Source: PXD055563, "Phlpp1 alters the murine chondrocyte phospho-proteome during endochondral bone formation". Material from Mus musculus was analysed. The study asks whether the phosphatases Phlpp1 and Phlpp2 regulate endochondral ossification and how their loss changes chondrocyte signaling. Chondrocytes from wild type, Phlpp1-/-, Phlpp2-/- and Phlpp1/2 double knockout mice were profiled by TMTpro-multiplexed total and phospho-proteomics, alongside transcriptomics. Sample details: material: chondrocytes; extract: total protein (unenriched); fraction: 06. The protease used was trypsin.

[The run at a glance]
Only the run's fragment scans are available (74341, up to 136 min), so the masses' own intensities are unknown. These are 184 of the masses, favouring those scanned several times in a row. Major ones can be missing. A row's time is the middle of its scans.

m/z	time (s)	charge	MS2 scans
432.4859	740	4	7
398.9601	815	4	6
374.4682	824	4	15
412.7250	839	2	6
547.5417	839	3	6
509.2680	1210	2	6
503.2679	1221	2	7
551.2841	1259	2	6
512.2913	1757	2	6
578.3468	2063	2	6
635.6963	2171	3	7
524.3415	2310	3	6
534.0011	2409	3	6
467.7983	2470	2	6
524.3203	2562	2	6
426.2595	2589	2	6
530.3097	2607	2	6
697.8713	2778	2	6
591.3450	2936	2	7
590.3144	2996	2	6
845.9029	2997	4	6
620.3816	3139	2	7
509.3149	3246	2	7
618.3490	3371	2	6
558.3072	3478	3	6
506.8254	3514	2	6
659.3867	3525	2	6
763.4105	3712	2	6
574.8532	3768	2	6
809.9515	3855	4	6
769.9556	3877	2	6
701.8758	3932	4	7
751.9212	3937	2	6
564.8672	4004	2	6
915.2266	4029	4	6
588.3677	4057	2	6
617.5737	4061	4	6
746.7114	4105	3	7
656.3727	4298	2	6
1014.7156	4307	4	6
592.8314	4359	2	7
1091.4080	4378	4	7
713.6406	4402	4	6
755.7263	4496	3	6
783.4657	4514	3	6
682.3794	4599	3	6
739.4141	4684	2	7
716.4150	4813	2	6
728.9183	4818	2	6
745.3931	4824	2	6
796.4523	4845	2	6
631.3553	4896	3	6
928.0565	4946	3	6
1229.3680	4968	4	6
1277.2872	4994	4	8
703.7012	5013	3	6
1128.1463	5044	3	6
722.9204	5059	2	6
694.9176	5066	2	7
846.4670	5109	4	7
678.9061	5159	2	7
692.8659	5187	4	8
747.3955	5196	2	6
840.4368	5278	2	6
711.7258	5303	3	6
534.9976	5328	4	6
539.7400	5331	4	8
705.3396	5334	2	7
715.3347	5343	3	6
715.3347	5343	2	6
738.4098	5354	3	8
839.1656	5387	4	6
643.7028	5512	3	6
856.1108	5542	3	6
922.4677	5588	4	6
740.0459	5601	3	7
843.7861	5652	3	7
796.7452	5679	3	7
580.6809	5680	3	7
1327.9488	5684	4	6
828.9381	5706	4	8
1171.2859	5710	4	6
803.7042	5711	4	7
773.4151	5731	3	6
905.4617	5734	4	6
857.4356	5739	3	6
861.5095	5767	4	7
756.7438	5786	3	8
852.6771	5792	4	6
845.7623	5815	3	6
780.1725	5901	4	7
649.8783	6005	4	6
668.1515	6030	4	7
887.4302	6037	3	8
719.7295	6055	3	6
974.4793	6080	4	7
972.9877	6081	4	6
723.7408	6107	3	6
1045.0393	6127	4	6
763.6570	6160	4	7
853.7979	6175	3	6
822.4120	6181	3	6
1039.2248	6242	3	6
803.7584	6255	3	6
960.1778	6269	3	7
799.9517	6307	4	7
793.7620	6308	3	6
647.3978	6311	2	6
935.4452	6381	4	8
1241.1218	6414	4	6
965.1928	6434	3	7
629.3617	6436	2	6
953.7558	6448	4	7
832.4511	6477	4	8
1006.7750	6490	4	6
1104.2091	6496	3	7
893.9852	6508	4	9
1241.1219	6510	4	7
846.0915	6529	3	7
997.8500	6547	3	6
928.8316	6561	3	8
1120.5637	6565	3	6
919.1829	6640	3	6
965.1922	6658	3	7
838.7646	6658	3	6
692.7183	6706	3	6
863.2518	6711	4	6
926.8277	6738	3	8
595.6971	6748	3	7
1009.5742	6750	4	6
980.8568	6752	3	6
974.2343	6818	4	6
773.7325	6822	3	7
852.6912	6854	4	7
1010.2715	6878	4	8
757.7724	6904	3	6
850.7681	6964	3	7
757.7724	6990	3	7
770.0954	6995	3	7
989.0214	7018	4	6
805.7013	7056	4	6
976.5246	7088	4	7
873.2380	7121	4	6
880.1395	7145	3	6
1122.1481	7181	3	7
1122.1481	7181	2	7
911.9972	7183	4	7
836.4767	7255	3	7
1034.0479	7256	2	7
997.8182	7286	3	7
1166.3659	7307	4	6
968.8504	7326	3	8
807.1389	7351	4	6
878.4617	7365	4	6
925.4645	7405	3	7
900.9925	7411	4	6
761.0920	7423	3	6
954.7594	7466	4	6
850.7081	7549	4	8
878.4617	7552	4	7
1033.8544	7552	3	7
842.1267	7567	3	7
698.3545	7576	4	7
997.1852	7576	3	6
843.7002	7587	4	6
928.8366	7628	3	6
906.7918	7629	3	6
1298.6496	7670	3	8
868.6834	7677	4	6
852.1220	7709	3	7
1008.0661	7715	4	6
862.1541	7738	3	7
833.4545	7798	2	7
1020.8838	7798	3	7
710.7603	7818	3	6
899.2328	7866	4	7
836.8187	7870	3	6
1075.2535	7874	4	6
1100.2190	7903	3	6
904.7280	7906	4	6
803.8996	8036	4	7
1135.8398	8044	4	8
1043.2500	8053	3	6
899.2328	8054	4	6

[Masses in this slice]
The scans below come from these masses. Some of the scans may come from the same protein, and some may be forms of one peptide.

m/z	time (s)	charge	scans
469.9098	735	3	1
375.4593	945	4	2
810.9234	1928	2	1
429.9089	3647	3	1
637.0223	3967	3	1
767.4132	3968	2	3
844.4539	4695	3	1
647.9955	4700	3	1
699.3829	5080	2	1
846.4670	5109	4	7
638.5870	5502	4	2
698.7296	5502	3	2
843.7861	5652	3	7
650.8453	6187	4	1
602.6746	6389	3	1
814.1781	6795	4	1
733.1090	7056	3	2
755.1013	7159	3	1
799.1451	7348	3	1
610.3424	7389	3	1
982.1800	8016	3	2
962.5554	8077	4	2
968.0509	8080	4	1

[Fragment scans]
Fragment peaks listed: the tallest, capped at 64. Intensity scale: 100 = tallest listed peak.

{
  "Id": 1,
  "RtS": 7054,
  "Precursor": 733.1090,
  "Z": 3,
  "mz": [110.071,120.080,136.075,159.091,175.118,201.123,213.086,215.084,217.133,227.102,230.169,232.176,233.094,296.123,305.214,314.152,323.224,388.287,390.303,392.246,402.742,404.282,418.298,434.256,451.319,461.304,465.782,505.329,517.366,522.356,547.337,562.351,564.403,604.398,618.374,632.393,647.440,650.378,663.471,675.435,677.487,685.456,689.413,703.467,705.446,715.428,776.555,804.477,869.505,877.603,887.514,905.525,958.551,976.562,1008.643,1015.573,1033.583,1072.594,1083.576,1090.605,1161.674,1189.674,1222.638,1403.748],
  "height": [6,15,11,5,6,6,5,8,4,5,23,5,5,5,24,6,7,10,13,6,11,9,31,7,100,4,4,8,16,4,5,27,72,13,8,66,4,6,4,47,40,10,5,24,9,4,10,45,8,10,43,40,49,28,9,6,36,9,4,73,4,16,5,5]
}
Sequence: (tmtpro)-SLGIETAGGVMTVLIK(tmtpro)
Certainty: likely
Also possible: (tmtpro)-SLGLETAGGVMTVLIK(tmtpro) [unlikely]
From: Heat shock cognate 71 kDa protein (Hspa8, P63017) (or a close relative)
Fragment ions under the best match: int. TV 201.123, int. MT-H2O 215.084, int. MT 233.094, intact tag 305.214, b1 392.246, y1 451.319, b2 505.329, b3 562.351, y2 564.403, a4 647.440, b4 675.435, y3 677.487, y4 776.555, b5 804.477, y5 877.603, b6-H2O 887.514, b6 905.525, b7-H2O 958.551, b7 976.562, y6 1008.643, b8-H2O 1015.573, b8 1033.583, b9-H2O 1072.594, b9 1090.605, a10 1161.674, b10 1189.674, b12-H2O 1403.748

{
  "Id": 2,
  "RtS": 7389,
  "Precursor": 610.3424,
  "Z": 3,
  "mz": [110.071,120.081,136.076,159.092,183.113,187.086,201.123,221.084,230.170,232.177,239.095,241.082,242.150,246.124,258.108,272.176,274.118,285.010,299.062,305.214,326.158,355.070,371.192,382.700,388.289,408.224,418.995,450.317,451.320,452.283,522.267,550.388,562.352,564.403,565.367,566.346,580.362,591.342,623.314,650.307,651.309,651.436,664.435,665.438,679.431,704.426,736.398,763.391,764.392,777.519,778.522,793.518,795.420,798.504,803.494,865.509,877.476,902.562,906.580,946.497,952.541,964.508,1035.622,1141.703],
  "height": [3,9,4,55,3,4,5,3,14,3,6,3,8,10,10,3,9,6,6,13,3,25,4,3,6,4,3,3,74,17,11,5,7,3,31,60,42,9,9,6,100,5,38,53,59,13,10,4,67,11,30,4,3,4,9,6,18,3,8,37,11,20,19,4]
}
Sequence: (tmtpro)-CNEIISWLDK(tmtpro)
Certainty: confident
Also possible: none
From: Heat shock cognate 71 kDa protein (Hspa8, P63017)
Fragment ions: immonium W 159.092, int. IS-H2O 183.113, int. IS 201.123, int. SW-CO 246.124, int. SW 274.118, intact tag 305.214, b1 408.224, y1 451.320, b2 522.267, y2 566.346, a3 623.314, b3 651.309, y3 679.431, a4 736.398, b4 764.392, y4 865.509, b5 877.476, b6-H2O 946.497, y5 952.541, b6 964.508

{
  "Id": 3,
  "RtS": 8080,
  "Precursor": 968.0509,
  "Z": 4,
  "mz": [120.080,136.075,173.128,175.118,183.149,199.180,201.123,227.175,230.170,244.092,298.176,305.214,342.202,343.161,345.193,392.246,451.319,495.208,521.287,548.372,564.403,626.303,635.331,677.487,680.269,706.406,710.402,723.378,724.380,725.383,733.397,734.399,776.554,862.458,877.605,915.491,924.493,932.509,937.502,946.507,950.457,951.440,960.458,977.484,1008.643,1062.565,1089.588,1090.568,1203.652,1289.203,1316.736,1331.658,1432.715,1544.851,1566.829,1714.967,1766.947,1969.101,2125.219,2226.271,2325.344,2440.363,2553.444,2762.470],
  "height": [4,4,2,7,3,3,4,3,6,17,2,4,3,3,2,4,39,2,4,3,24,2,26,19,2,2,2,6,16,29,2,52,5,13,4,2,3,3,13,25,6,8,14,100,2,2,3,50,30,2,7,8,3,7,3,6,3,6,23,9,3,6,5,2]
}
Sequence: (tmtpro)-SENVQDLLLLDVTPLSLGIETAGGVMTVLIK(tmtpro) with a sodium ion in place of a proton (+21.982 Da); the site is not settled
Certainty: probable
Also possible: none
From: Heat shock cognate 71 kDa protein (Hspa8, P63017)
Fragment ions: int. VT-CO 173.128, int. LL-CO 199.180, int. VT 201.123, int. LL 227.175, int. EN 244.092, int. VTP 298.176, intact tag 305.214, int. DLL 342.202, int. ENV 343.161, b1 392.246, y1 451.319, b2 521.287, y2 564.403, b3 635.331, y3 677.487, a4 706.406, b4 734.399, y4 776.554, b5 862.458, y5 877.605, b6-NH3 960.458, b6 977.484, y6 1008.643, b7 1090.568, b8 1203.652, b9 1316.736, b11 1544.851, y14 1714.967, y18 2125.219, y19 2226.271, y21 2440.363, y22 2553.444, b24 2762.470

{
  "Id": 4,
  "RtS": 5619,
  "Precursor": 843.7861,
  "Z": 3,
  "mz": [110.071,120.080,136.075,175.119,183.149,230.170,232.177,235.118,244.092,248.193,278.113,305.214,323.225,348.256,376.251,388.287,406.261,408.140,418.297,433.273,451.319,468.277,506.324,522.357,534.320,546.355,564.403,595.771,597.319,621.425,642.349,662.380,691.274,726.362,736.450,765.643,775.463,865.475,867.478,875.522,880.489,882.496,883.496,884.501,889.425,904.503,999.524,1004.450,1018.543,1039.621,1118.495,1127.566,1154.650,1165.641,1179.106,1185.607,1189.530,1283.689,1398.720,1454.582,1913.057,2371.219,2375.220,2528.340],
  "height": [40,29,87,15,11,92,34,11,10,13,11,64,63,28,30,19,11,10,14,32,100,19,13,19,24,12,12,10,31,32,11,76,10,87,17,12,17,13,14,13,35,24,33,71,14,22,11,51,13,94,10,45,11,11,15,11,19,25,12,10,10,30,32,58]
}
Sequence: (tmtpro)-AGTQIENIDEDFRDGLK(tmtpro)
Certainty: confident
Also possible: none
From: Alpha-actinin-4 (Actn4, P57780)
Fragment ions: immonium F 120.080, intact tag 305.214, a1 348.256, b1 376.251, b2 433.273, y1 451.319, a3 506.324, b3 534.320, y2 564.403, y3 621.425, y8++ 642.349, b4 662.380, y4 736.450, b5 775.463, y5-NH3 875.522, b6 904.503, b7 1018.543, y6 1039.621, y7 1154.650, y8 1283.689, y9 1398.720

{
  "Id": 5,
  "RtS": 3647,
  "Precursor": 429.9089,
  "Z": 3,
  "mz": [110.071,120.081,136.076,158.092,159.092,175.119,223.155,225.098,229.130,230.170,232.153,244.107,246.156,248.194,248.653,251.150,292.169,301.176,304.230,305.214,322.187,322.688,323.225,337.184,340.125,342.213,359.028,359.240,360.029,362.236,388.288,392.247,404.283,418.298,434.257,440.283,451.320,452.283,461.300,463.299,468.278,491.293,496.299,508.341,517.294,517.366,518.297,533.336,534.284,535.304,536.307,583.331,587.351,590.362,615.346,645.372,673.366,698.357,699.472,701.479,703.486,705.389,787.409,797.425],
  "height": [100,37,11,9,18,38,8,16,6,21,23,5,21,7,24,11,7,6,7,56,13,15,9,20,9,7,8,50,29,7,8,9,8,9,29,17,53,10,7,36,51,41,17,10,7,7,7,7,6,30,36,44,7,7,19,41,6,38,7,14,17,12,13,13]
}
Sequence: (tmtpro)-WVN(deam)SHLAR
Certainty: confident
Also possible: none
From: Spectrin beta chain, non-erythrocytic 1 (Sptbn1, Q62261) (or a close relative)
Fragment ions: immonium H 110.071, y1-NH3 158.092, immonium W 159.092, y1 175.119, y2-NH3 229.130, y2 246.156, y4++ 248.653, y5++ 292.169, intact tag 305.214, int. HLA 322.187, int. N(deam)SH 340.125, y3-NH3 342.213, y3 359.240, a1 463.299, b1 491.293, y4 496.299, y5 583.331, b2 590.362, y6 698.357, b3 705.389, y7 797.425

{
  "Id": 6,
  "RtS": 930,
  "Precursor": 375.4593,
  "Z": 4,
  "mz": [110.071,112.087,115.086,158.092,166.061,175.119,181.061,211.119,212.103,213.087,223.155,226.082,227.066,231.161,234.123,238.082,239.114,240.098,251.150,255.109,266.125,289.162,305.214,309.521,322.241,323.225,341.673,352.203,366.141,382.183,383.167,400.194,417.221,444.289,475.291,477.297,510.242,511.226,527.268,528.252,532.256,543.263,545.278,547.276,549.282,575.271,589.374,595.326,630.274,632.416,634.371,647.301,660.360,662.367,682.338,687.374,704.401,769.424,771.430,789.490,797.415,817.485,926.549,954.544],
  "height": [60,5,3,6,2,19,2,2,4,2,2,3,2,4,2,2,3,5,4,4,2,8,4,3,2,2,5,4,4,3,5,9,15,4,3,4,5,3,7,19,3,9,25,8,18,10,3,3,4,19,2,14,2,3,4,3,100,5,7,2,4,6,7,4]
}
Sequence: (tmtpro)-RQDLHQQNR
Certainty: confident
Also possible: none
From: Epithelial membrane protein 2 (Emp2, O88662)
Fragment ions: immonium H 110.071, immonium R-NH3 112.087, y1-NH3 158.092, y1 175.119, int. LH-CO 223.155, b1++ 231.161, int. LH 251.150, int. HQ 266.125, y2 289.162, intact tag 305.214, y5++ 341.673, y3-NH3 400.194, y3 417.221, y4-H2O 527.268, y4-NH3 528.252, y4 545.278, b2 589.374, y5 682.338, b3-NH3 687.374, b3 704.401, a4 789.490, b4 817.485, a5 926.549, b5 954.544

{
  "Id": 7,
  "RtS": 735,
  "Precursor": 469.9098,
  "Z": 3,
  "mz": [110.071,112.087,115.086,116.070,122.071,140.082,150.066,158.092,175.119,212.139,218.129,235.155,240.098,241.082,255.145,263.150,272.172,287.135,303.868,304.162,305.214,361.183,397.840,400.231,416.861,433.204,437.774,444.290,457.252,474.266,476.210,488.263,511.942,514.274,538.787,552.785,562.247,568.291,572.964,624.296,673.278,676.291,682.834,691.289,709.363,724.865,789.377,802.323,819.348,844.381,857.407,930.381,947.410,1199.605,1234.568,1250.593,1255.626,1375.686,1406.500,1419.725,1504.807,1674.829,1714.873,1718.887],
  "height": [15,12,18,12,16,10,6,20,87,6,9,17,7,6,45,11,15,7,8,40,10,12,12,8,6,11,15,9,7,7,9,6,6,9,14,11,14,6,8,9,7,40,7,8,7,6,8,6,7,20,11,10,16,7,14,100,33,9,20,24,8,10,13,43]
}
Sequence: (tmtpro)-RQQEEEER
Certainty: confident
Also possible: none
From: Spectrin beta chain, non-erythrocytic 1 (Sptbn1, Q62261)
Fragment ions: immonium R-NH3 112.087, y1-NH3 158.092, y1 175.119, y2-NH3 287.135, y2 304.162, intact tag 305.214, y3 433.204, b5++ 488.263, b6++ 552.785, y4 562.247, y5-H2O 673.278, y5 691.289, y6-NH3 802.323, y6 819.348, y7-NH3 930.381, y7 947.410

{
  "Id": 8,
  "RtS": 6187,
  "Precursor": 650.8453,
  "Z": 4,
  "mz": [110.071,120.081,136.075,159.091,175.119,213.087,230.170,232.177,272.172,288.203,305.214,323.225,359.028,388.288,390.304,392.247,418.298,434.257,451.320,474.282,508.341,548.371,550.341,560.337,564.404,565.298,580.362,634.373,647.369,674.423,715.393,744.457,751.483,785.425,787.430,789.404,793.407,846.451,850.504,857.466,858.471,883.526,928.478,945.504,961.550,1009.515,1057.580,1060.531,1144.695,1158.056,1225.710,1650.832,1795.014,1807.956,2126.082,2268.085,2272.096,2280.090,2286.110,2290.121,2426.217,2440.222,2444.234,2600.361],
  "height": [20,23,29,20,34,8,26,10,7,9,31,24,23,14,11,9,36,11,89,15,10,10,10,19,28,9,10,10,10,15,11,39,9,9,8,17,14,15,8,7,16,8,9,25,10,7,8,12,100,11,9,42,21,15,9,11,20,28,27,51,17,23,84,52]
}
Sequence: (tmtpro)-EMIDK(tmtpro)WEDRWEWLR
Certainty: confident
Also possible: none
From: Spectrin beta chain, non-erythrocytic 1 (Sptbn1, Q62261)
Fragment ions: immonium W 159.091, y1 175.119, y2 288.203, intact tag 305.214, b1 434.257, y3 474.282, b2 565.298, y5 789.404, b4 793.407, y6-NH3 928.478, y6 945.504, y7 1060.531, b5 1225.710, y10 1807.956, prec 2600.361

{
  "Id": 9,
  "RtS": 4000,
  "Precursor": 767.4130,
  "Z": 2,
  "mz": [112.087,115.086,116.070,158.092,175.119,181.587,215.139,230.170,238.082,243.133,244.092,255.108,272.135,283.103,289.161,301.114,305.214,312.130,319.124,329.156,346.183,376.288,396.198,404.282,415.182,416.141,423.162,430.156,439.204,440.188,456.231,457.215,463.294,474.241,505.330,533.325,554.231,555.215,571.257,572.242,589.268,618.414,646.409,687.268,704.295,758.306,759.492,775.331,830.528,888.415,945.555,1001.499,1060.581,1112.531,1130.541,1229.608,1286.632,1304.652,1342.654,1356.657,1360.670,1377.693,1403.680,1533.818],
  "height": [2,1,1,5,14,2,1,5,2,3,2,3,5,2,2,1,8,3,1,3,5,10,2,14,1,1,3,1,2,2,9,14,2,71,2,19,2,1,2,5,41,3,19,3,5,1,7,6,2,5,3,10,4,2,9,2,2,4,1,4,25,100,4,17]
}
Sequence: (tmtpro)-VEIIAN(deam)DQGNR
Certainty: confident
Also possible: none
From: Heat shock cognate 71 kDa protein (Hspa8, P63017) (or a close relative)
Fragment ions: immonium R-NH3 112.087, y1-NH3 158.092, y1 175.119, int. EI-CO 215.139, int. EI 243.133, int. DQ 244.092, y2-NH3 272.135, y2 289.161, int. DQG 301.114, intact tag 305.214, y3-NH3 329.156, y3 346.183, a1 376.288, b1 404.282, int. IAN(deam)D 415.182, int. N(deam)DQG 416.141, int. AN(deam)DQ 430.156, y4-H2O 456.231, y4-NH3 457.215, y4 474.241, a2 505.330, b2 533.325, y5-H2O 571.257, y5-NH3 572.242, y5 589.268, a3 618.414, b3 646.409, y6-NH3 687.268, y6 704.295, y7-NH3 758.306, b4 759.492, y7 775.331, b5 830.528, y8 888.415, b6 945.555, y9 1001.499, b7 1060.581, y10-H2O 1112.531, y10 1130.541, prec 1533.818

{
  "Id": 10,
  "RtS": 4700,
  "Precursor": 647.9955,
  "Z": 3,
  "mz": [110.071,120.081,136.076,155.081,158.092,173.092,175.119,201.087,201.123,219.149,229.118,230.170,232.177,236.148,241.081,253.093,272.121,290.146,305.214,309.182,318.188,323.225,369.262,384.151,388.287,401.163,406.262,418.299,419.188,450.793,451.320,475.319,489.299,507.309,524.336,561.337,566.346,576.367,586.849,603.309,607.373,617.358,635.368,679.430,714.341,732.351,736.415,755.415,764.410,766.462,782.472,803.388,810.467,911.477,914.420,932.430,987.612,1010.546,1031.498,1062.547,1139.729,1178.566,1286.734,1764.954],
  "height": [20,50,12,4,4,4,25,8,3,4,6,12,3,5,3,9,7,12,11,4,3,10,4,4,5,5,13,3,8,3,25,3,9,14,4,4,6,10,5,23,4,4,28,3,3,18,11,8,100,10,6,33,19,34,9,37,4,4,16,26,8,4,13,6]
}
Sequence: (tmtpro)-TTQEFVEAEAIEDR
Certainty: confident
Also possible: none
From: SAFB-like transcription modulator (Sltm, Q8CH25)
Fragment ions: immonium F 120.081, y1-NH3 158.092, int. EA-CO 173.092, y1 175.119, int. EA 201.087, int. VE-CO 201.123, int. VE 229.118, y2 290.146, intact tag 305.214, int. EAEA 401.163, b1 406.262, y3 419.188, b2-H2O 489.299, b2 507.309, y5 603.309, a3 607.373, b3-H2O 617.358, b3 635.368, y6-H2O 714.341, y6 732.351, a4 736.415, b4 764.410, y7 803.388, b5 911.477, y8-H2O 914.420, y8 932.430, b6 1010.546, y9 1031.498, y10 1178.566

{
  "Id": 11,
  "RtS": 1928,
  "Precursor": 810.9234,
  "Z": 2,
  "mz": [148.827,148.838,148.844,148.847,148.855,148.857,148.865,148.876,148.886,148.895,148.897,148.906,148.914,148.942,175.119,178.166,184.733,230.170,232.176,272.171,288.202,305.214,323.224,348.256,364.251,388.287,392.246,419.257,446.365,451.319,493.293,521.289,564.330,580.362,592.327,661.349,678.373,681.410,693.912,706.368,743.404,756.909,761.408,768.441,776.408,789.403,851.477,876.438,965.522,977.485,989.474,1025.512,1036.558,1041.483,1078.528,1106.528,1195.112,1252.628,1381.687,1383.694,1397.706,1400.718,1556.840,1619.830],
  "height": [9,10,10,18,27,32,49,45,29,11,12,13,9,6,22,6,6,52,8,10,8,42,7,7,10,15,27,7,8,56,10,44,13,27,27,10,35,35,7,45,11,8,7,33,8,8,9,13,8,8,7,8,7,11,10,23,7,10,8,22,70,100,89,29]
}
Sequence: (tmtpro)-SEANM(ox)STEK(tmtpro)
Certainty: confident
Also possible: none
From: SAFB-like transcription modulator (Sltm, Q8CH25)
Fragment ions: intact tag 305.214, a1 364.251, b1 392.246, y1 451.319, a2 493.293, b2 521.289, a3 564.330, y2 580.362, b3 592.327, a4 678.373, y3 681.410, b4 706.368, y4 768.441, b5-CH4SO 789.403, y5-CH4SO 851.477, b6-CH4SO 876.438, y6-CH4SO 965.522, b7-CH4SO 977.485, y7-CH4SO 1036.558, b7 1041.483, b8-CH4SO 1106.528

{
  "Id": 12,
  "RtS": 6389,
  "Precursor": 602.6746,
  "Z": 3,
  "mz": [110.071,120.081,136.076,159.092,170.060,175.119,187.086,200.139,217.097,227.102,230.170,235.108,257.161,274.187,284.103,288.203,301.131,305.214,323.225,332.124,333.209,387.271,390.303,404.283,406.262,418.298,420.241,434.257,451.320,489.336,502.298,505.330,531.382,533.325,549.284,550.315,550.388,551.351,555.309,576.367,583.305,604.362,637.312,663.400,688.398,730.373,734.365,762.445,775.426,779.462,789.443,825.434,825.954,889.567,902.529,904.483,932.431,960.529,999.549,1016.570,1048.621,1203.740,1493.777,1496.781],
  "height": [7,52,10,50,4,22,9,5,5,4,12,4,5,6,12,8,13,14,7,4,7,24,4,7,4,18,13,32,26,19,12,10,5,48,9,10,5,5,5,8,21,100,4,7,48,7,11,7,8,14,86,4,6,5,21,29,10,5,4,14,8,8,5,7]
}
Sequence: (tmtpro)-EVAWNLTSVDLVR
Certainty: confident
Also possible: none
From: Peroxisomal acyl-coenzyme A oxidase 1 (Acox1, Q9R0H0)
Fragment ions: immonium W 159.092, y1 175.119, y2-NH3 257.161, y2 274.187, int. WN 301.131, intact tag 305.214, y3 387.271, a1 406.262, b1 434.257, y4 502.298, a2 505.330, b2 533.325, a3 576.367, b3 604.362, y6 688.398, y7 789.443, y8 902.529, b5 904.483, b6-H2O 999.549, y9 1016.570

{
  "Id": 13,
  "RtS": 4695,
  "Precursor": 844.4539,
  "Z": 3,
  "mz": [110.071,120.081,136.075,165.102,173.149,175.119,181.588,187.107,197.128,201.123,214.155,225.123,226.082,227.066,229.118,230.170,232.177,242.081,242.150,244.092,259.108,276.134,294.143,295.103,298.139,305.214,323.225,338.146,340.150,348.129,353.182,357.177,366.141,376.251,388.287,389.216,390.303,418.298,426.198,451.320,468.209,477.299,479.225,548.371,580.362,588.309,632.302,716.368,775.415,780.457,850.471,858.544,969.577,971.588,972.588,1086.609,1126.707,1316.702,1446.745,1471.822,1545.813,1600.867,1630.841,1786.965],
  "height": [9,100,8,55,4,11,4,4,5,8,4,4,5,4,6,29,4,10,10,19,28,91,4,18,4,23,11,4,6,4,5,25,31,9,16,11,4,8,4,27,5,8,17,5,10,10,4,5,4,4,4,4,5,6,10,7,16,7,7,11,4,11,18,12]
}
Sequence: FQIQDISVETEDNK(tmtpro)EK(tmtpro)
Certainty: confident
Also possible: none
From: Spectrin beta chain, non-erythrocytic 1 (Sptbn1, Q62261)
Fragment ions: immonium F 120.081, b2-NH3 259.108, b2 276.134, intact tag 305.214, int. IQD 357.177, b3 389.216, y1 451.320, y2 580.362, b5 632.302, y9++ 850.471, y4 1126.707, y7 1471.822, y8 1600.867, y10 1786.965

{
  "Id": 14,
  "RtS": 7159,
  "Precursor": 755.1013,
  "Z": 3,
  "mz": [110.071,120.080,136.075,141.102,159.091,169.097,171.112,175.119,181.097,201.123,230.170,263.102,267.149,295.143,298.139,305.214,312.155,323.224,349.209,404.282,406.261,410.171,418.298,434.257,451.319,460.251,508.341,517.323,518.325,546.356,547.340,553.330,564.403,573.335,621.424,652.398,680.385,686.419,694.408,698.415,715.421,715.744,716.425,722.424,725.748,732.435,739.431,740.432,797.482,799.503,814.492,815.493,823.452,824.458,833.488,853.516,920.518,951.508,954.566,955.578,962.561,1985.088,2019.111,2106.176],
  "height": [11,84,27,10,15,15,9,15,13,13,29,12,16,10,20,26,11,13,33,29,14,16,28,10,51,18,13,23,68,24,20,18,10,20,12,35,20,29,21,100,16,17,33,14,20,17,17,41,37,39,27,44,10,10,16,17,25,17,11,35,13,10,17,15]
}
Sequence: (tmtpro)-LQWTSTDGLGVLIISPTR as its M+2 isotope
Certainty: confident
Also possible: none
From: Probable ATP-dependent RNA helicase DDX10 (Ddx10, Q80Y44)
Fragment ions: immonium W 159.091, y1 175.119, intact tag 305.214, b1 418.298, y4 460.251, b2 546.356, y5 573.335, y6 686.419, b3 732.435, y7 799.503, b4 833.488, b5 920.518

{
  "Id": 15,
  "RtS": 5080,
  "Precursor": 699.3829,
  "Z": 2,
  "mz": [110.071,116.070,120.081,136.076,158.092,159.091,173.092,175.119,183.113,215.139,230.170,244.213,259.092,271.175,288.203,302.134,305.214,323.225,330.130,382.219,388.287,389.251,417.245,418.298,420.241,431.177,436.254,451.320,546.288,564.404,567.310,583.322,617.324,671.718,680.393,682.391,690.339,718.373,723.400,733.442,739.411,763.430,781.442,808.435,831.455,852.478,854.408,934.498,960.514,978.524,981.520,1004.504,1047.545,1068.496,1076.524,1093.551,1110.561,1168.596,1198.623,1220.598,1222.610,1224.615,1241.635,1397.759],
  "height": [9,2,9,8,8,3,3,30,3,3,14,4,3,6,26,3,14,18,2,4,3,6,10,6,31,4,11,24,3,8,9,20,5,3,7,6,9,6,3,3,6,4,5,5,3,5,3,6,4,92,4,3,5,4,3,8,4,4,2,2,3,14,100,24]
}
Sequence: (tmtpro)-N(deam)FITAEELR
Certainty: confident
Also possible: none
From: Alpha-actinin-4 (Actn4, P57780)
Fragment ions: immonium F 120.081, y1-NH3 158.092, int. TA 173.092, y1 175.119, int. IT 215.139, int. EE 259.092, y2-NH3 271.175, y2 288.203, int. TAE 302.134, intact tag 305.214, int. AEE 330.130, y3 417.245, b1 420.241, int. TAEE 431.177, y4 546.288, b2 567.310, y5 617.324, b3 680.393, y6 718.373, b4-H2O 763.430, b4 781.442, y7 831.455, b5 852.478, y8-H2O 960.514, y8 978.524, b6 981.520, b7 1110.561, prec 1397.759

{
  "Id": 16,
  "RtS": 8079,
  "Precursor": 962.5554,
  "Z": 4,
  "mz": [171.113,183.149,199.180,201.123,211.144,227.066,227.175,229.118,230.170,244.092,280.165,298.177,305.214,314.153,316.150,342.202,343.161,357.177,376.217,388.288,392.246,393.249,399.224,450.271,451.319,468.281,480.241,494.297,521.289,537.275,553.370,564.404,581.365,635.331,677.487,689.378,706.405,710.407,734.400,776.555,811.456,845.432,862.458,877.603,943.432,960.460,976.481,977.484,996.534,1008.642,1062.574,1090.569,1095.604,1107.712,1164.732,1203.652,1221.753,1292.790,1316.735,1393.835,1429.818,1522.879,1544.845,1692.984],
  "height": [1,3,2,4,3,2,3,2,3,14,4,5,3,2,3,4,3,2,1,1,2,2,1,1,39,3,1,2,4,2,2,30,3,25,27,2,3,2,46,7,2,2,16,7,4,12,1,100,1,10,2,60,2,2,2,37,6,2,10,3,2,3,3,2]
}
Relative to scan 3, the neutral mass is about 21.98 Da lighter. Recurring here: scan 3's b9, b11, y1, y2, y3, y4, y5 and y6. Shifted by that mass: scan 3's y14 to 1692.984.
Sequence: (tmtpro)-SENVQDLLLLDVTPLSLGIETAGGVMTVLIK(tmtpro)
Certainty: confident
Also possible: none
From: Heat shock cognate 71 kDa protein (Hspa8, P63017)
Fragment ions: int. LG 171.113, int. PL-CO 183.149, int. LL-CO 199.180, int. VT 201.123, int. PL 211.144, int. LL 227.175, int. DL 229.118, int. EN 244.092, int. VTP-H2O 280.165, int. VTP 298.177, intact tag 305.214, int. DVT 316.150, int. DLL 342.202, int. ENV 343.161, int. QDL 357.177, b1 392.246, int. TPLS 399.224, y1 451.319, int. PLSLG 468.281, b2 521.289, y2 564.404, int. PLSLGI 581.365, b3 635.331, y3 677.487, a4 706.405, b4 734.400, y4 776.555, b5-NH3 845.432, b5 862.458, y5 877.603, b6-NH3 960.460, b6 977.484, y6 1008.642, a7 1062.574, b7 1090.569, y7 1107.712, y8 1164.732, b8 1203.652, y9 1221.753, y10 1292.790, b9 1316.735, y11 1393.835, b10 1429.818, y12 1522.879, b11 1544.845, y14 1692.984

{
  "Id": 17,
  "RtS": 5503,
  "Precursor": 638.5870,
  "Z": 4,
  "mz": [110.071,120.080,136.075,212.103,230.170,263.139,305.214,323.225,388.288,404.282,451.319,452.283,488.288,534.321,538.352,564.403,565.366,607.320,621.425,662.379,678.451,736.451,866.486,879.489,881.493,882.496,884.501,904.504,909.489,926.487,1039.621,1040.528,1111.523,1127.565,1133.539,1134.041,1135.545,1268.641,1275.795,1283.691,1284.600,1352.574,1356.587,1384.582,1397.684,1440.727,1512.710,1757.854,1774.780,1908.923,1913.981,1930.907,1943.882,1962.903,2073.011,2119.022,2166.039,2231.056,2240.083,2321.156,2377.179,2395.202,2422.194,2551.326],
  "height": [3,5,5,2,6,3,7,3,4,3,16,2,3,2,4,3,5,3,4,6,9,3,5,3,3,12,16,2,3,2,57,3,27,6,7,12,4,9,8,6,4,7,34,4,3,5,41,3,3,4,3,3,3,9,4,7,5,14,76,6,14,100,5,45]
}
Relative to scan 4, this peptide measures about 21.98 Da heavier. Shared peaks include scan 4's b3, b4, y1, y2, y3, y4, y6 and y8. Shifted by that mass: scan 4's b6 to 926.487, b7 to 1040.528.
Sequence: (tmtpro)-AGTQIENIDEDFRDGLK(tmtpro) plus a sodium ion in place of a proton (+21.982 Da), site not determined
Certainty: probable
Also possible: none
From: Alpha-actinin-4 (Actn4, P57780)
Fragment ions: immonium F 120.080, intact tag 305.214, y1 451.319, b3 534.321, y2 564.403, y3 621.425, b4 662.379, y4 736.451, b6 926.487, y6 1039.621, b7 1040.528, b9 1268.641, y8 1283.691, b10 1397.684, b11 1512.710, b14 1930.907, prec 2551.326

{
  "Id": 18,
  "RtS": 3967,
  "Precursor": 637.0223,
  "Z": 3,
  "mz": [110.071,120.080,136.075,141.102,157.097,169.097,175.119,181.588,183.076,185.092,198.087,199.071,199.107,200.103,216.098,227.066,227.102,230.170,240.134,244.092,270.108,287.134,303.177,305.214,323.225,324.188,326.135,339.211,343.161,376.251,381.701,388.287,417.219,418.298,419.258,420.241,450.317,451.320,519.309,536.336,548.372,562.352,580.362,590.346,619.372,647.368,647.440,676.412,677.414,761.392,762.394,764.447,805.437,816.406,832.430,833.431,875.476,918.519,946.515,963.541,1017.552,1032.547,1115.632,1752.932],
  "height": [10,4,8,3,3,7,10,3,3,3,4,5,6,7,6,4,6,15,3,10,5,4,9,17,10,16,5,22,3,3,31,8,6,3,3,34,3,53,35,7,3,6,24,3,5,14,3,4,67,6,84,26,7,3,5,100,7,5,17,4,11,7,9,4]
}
Sequence: (tmtpro)-DVQDAIAQSPEK(tmtpro)
Certainty: confident
Also possible: none
From: SAFB-like transcription modulator (Sltm, Q8CH25)
Fragment ions: int. SP-CO 157.097, int. SP 185.092, int. QS-H2O 198.087, int. PE-CO 199.107, int. AQ 200.103, int. QS 216.098, int. PE 227.102, int. QD 244.092, int. AQS 287.134, intact tag 305.214, y3++ 339.211, int. VQD 343.161, b1 420.241, y1 451.320, b2 519.309, y2-H2O 562.352, y2 580.362, a3 619.372, b3 647.368, y3 677.414, b4 762.394, y4 764.447, a5 805.437, b5-NH3 816.406, b5 833.431, y5-NH3 875.476, a6 918.519, b6 946.515, y6 963.541, b7 1017.552

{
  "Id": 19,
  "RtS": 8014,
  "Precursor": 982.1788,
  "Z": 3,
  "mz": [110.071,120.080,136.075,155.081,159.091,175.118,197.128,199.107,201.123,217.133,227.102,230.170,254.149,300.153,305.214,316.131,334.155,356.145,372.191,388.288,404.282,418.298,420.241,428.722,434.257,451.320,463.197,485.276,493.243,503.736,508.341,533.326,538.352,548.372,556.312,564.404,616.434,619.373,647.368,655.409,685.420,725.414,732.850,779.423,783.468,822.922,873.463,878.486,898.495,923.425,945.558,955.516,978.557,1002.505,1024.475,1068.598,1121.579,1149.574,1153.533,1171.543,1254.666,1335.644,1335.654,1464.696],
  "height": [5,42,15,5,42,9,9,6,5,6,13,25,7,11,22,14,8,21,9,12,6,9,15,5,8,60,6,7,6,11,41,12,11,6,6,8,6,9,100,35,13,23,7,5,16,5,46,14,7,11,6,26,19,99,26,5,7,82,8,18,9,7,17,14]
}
Sequence: (tmtpro)-DLNPEEFWEIIGELGDGAFGK(tmtpro)
Certainty: confident
Also possible: none
From: STE20-like serine/threonine-protein kinase (Slk, O54988)
Fragment ions: immonium F 120.080, immonium W 159.091, int. PE-CO 199.107, int. PE 227.102, int. IGE 300.153, intact tag 305.214, int. WE 316.131, int. FW 334.155, int. PEE 356.145, b1 420.241, y1 451.320, int. EFW 463.197, y2 508.341, b2 533.326, a3 619.373, b3 647.368, y3 655.409, y5 783.468, b5 873.463, y6 898.495, y7 955.516, b6 1002.505, y8 1068.598, a7 1121.579, b7 1149.574, y10 1254.666, b8 1335.654, b9 1464.696

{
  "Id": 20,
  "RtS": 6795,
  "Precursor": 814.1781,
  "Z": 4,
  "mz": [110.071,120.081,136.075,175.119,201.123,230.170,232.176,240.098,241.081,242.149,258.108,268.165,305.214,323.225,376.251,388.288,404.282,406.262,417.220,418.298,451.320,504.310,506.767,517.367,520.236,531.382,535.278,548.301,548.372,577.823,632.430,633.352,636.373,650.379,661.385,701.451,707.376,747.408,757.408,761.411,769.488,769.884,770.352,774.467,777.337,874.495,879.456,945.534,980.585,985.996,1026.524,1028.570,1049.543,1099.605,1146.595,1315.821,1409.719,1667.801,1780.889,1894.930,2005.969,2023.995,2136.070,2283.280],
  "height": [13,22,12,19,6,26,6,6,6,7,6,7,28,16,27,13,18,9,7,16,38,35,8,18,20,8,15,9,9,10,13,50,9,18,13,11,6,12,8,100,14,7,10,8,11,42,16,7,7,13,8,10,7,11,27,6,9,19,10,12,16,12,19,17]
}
Sequence: (tmtpro)-AQEQLATALQNLEEAEK(tmtpro)AADESER as its M+1 isotope
Certainty: confident
Also possible: none
From: Tropomyosin alpha-4 chain (Tpm4, Q6IRU2)
Fragment ions: y1 175.119, int. QE-H2O 240.098, int. QL 242.149, int. QE 258.108, intact tag 305.214, b1 376.251, b2 504.310, y4 520.236, b3 633.352, b4 761.411, y11++ 769.884, y7 777.337, b5 874.495, b6 945.534, b7-H2O 1028.570, b8-H2O 1099.605, y10 1409.719, y12 1667.801, y13 1780.889, y14 1894.930, y15-NH3 2005.969, y16 2136.070

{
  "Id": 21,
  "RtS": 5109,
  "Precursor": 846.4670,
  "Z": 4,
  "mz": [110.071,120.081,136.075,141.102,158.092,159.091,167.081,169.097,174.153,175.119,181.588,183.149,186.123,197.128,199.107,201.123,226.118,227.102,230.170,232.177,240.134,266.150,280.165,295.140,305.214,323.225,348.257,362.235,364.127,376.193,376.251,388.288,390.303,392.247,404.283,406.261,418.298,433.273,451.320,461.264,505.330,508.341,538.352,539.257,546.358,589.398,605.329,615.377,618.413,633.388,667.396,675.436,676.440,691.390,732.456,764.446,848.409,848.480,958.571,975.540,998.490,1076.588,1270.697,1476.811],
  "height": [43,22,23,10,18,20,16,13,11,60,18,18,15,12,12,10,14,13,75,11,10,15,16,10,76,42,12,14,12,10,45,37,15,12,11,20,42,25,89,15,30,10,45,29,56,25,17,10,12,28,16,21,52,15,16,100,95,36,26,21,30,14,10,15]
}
Sequence: not identified

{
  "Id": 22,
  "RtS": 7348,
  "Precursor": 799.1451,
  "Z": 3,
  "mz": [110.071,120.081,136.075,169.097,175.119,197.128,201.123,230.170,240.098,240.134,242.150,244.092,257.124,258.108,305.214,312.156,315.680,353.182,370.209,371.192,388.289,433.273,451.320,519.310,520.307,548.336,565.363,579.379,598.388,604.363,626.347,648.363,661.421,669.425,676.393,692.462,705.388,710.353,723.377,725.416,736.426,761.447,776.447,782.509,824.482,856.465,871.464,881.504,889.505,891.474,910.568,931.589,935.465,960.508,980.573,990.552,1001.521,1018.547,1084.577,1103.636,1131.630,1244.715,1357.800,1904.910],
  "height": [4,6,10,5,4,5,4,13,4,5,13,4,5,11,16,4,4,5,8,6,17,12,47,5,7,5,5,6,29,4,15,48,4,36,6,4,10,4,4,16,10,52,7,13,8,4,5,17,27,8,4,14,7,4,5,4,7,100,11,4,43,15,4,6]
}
Sequence: (tmtpro)-QSQLQELILQQIAFK(tmtpro)
Certainty: confident
Also possible: none
From: Transcription factor Dp-1 (Tfdp1, Q08639)
Fragment ions: immonium F 120.081, int. QE-H2O 240.098, int. QL 242.150, int. QQ 257.124, int. QE 258.108, intact tag 305.214, int. LQE-H2O 353.182, int. QLQ 370.209, int. LQE 371.192, b1 433.273, y1 451.320, b2 520.307, y2 598.388, b3 648.363, y3 669.425, b4 761.447, y4 782.509, b5 889.505, y5 910.568, a6 990.552, b6-NH3 1001.521, b6 1018.547, a7 1103.636, b7 1131.630, b8 1244.715, b9 1357.800
Apparently also in the isolation window: (tmtpro)-SYAVVGVPPDVMGIGPAYAIPAALQK(tmtpro) (4+, m/z 798.96): y2 579.379, b3 626.347, y3 692.462, b4 725.416, b5 824.482, b6 881.504, y6 931.589, b7 980.573

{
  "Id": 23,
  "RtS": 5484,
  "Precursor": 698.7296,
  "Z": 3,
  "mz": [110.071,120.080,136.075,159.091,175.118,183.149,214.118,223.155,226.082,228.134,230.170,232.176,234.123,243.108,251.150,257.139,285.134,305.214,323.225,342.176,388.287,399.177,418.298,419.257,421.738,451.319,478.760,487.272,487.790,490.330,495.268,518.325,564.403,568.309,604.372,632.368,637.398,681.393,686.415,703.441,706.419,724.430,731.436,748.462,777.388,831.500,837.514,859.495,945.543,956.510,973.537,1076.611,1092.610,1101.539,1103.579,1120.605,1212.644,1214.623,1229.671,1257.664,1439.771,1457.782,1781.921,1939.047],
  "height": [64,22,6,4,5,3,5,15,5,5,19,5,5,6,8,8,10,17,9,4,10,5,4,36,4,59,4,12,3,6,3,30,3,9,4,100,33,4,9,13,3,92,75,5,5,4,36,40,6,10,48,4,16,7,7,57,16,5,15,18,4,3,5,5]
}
Sequence: (tmtpro)-NVNVQNFHISWK(tmtpro)
Certainty: confident
Also possible: none
From: Alpha-actinin-4 (Actn4, P57780)
Fragment ions: immonium H 110.071, immonium F 120.080, immonium W 159.091, int. VN 214.118, int. HI-CO 223.155, int. VQ 228.134, int. QN 243.108, int. HI 251.150, int. FH-CO 257.139, int. FH 285.134, intact tag 305.214, int. NVQ 342.176, int. NFH 399.177, b1 419.257, y1 451.319, y5++ 487.790, a2 490.330, b2 518.325, a3 604.372, b3 632.368, y2 637.398, a4 703.441, y3-H2O 706.419, y3 724.430, b4 731.436, a5 831.500, y4 837.514, b5 859.495, a6 945.543, b6-NH3 956.510, b6 973.537, a7 1092.610, b7-NH3 1103.579, b7 1120.605, a8 1229.671, b8 1257.664, b10-H2O 1439.771, b10 1457.782

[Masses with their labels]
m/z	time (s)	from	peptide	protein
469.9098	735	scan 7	(tmtpro)-RQQEEEER	Sptbn1
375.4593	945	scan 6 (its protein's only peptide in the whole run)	(tmtpro)-RQDLHQQNR	Emp2 (rests on one peptide)
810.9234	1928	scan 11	(tmtpro)-SEANM(ox)STEK(tmtpro)	Sltm
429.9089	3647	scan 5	(tmtpro)-WVN(deam)SHLAR	Sptbn1 (or a close relative)
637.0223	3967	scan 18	(tmtpro)-DVQDAIAQSPEK(tmtpro)	Sltm
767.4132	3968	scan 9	(tmtpro)-VEIIAN(deam)DQGNR	Hspa8 (or a close relative)
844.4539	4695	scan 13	FQIQDISVETEDNK(tmtpro)EK(tmtpro)	Sptbn1
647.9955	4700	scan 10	(tmtpro)-TTQEFVEAEAIEDR	Sltm
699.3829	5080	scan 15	(tmtpro)-N(deam)FITAEELR	Actn4
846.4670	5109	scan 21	unlabelled	-
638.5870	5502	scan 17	(tmtpro)-AGTQIENIDEDFRDGLK(tmtpro) + a sodium ion in place of a proton (+21.982 Da) (site open)	Actn4
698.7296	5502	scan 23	(tmtpro)-NVNVQNFHISWK(tmtpro)	Actn4
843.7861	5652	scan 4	(tmtpro)-AGTQIENIDEDFRDGLK(tmtpro)	Actn4
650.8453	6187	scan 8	(tmtpro)-EMIDK(tmtpro)WEDRWEWLR	Sptbn1
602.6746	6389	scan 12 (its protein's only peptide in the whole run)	(tmtpro)-EVAWNLTSVDLVR	Acox1 (rests on one peptide)
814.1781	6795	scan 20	(tmtpro)-AQEQLATALQNLEEAEK(tmtpro)AADESER as its M+1 isotope	Tpm4
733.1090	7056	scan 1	(tmtpro)-SLGIETAGGVMTVLIK(tmtpro) (I or L uncertain)	Hspa8 (or a close relative)
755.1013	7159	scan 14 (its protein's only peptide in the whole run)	(tmtpro)-LQWTSTDGLGVLIISPTR as its M+2 isotope	Ddx10 (rests on one peptide)
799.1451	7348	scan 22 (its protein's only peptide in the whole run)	(tmtpro)-QSQLQELILQQIAFK(tmtpro)	Tfdp1 (rests on one peptide)
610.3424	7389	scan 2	(tmtpro)-CNEIISWLDK(tmtpro)	Hspa8
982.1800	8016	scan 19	(tmtpro)-DLNPEEFWEIIGELGDGAFGK(tmtpro)	Slk
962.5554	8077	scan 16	(tmtpro)-SENVQDLLLLDVTPLSLGIETAGGVMTVLIK(tmtpro)	Hspa8
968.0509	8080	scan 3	(tmtpro)-SENVQDLLLLDVTPLSLGIETAGGVMTVLIK(tmtpro) + a sodium ion in place of a proton (+21.982 Da) (site open)	Hspa8

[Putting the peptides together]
- Scans 1, 2, 3, 9 and 16: 4 peptides of Heat shock cognate 71 kDa protein (Hspa8, P63017). These scans cover residues 26-36, 385-415 and 574-583 of its 646 residues. 2 of the peptides could also come from a close relative.
- Scans 4, 15, 17 and 23: 3 peptides of Alpha-actinin-4 (Actn4, P57780). These scans cover residues 68-84, 183-194 and 861-869 of its 912 residues.
- Scans 5, 7, 8 and 13: 4 peptides of Spectrin beta chain, non-erythrocytic 1 (Sptbn1, Q62261). These scans cover residues 63-70, 157-172, 2001-2014 and 2089-2096 of its 2363 residues. 1 of the peptides could also come from a close relative.
- Scans 10, 11 and 18: 3 peptides of SAFB-like transcription modulator (Sltm, Q8CH25). These scans cover residues 150-163, 281-292 and 882-890 of its 1031 residues.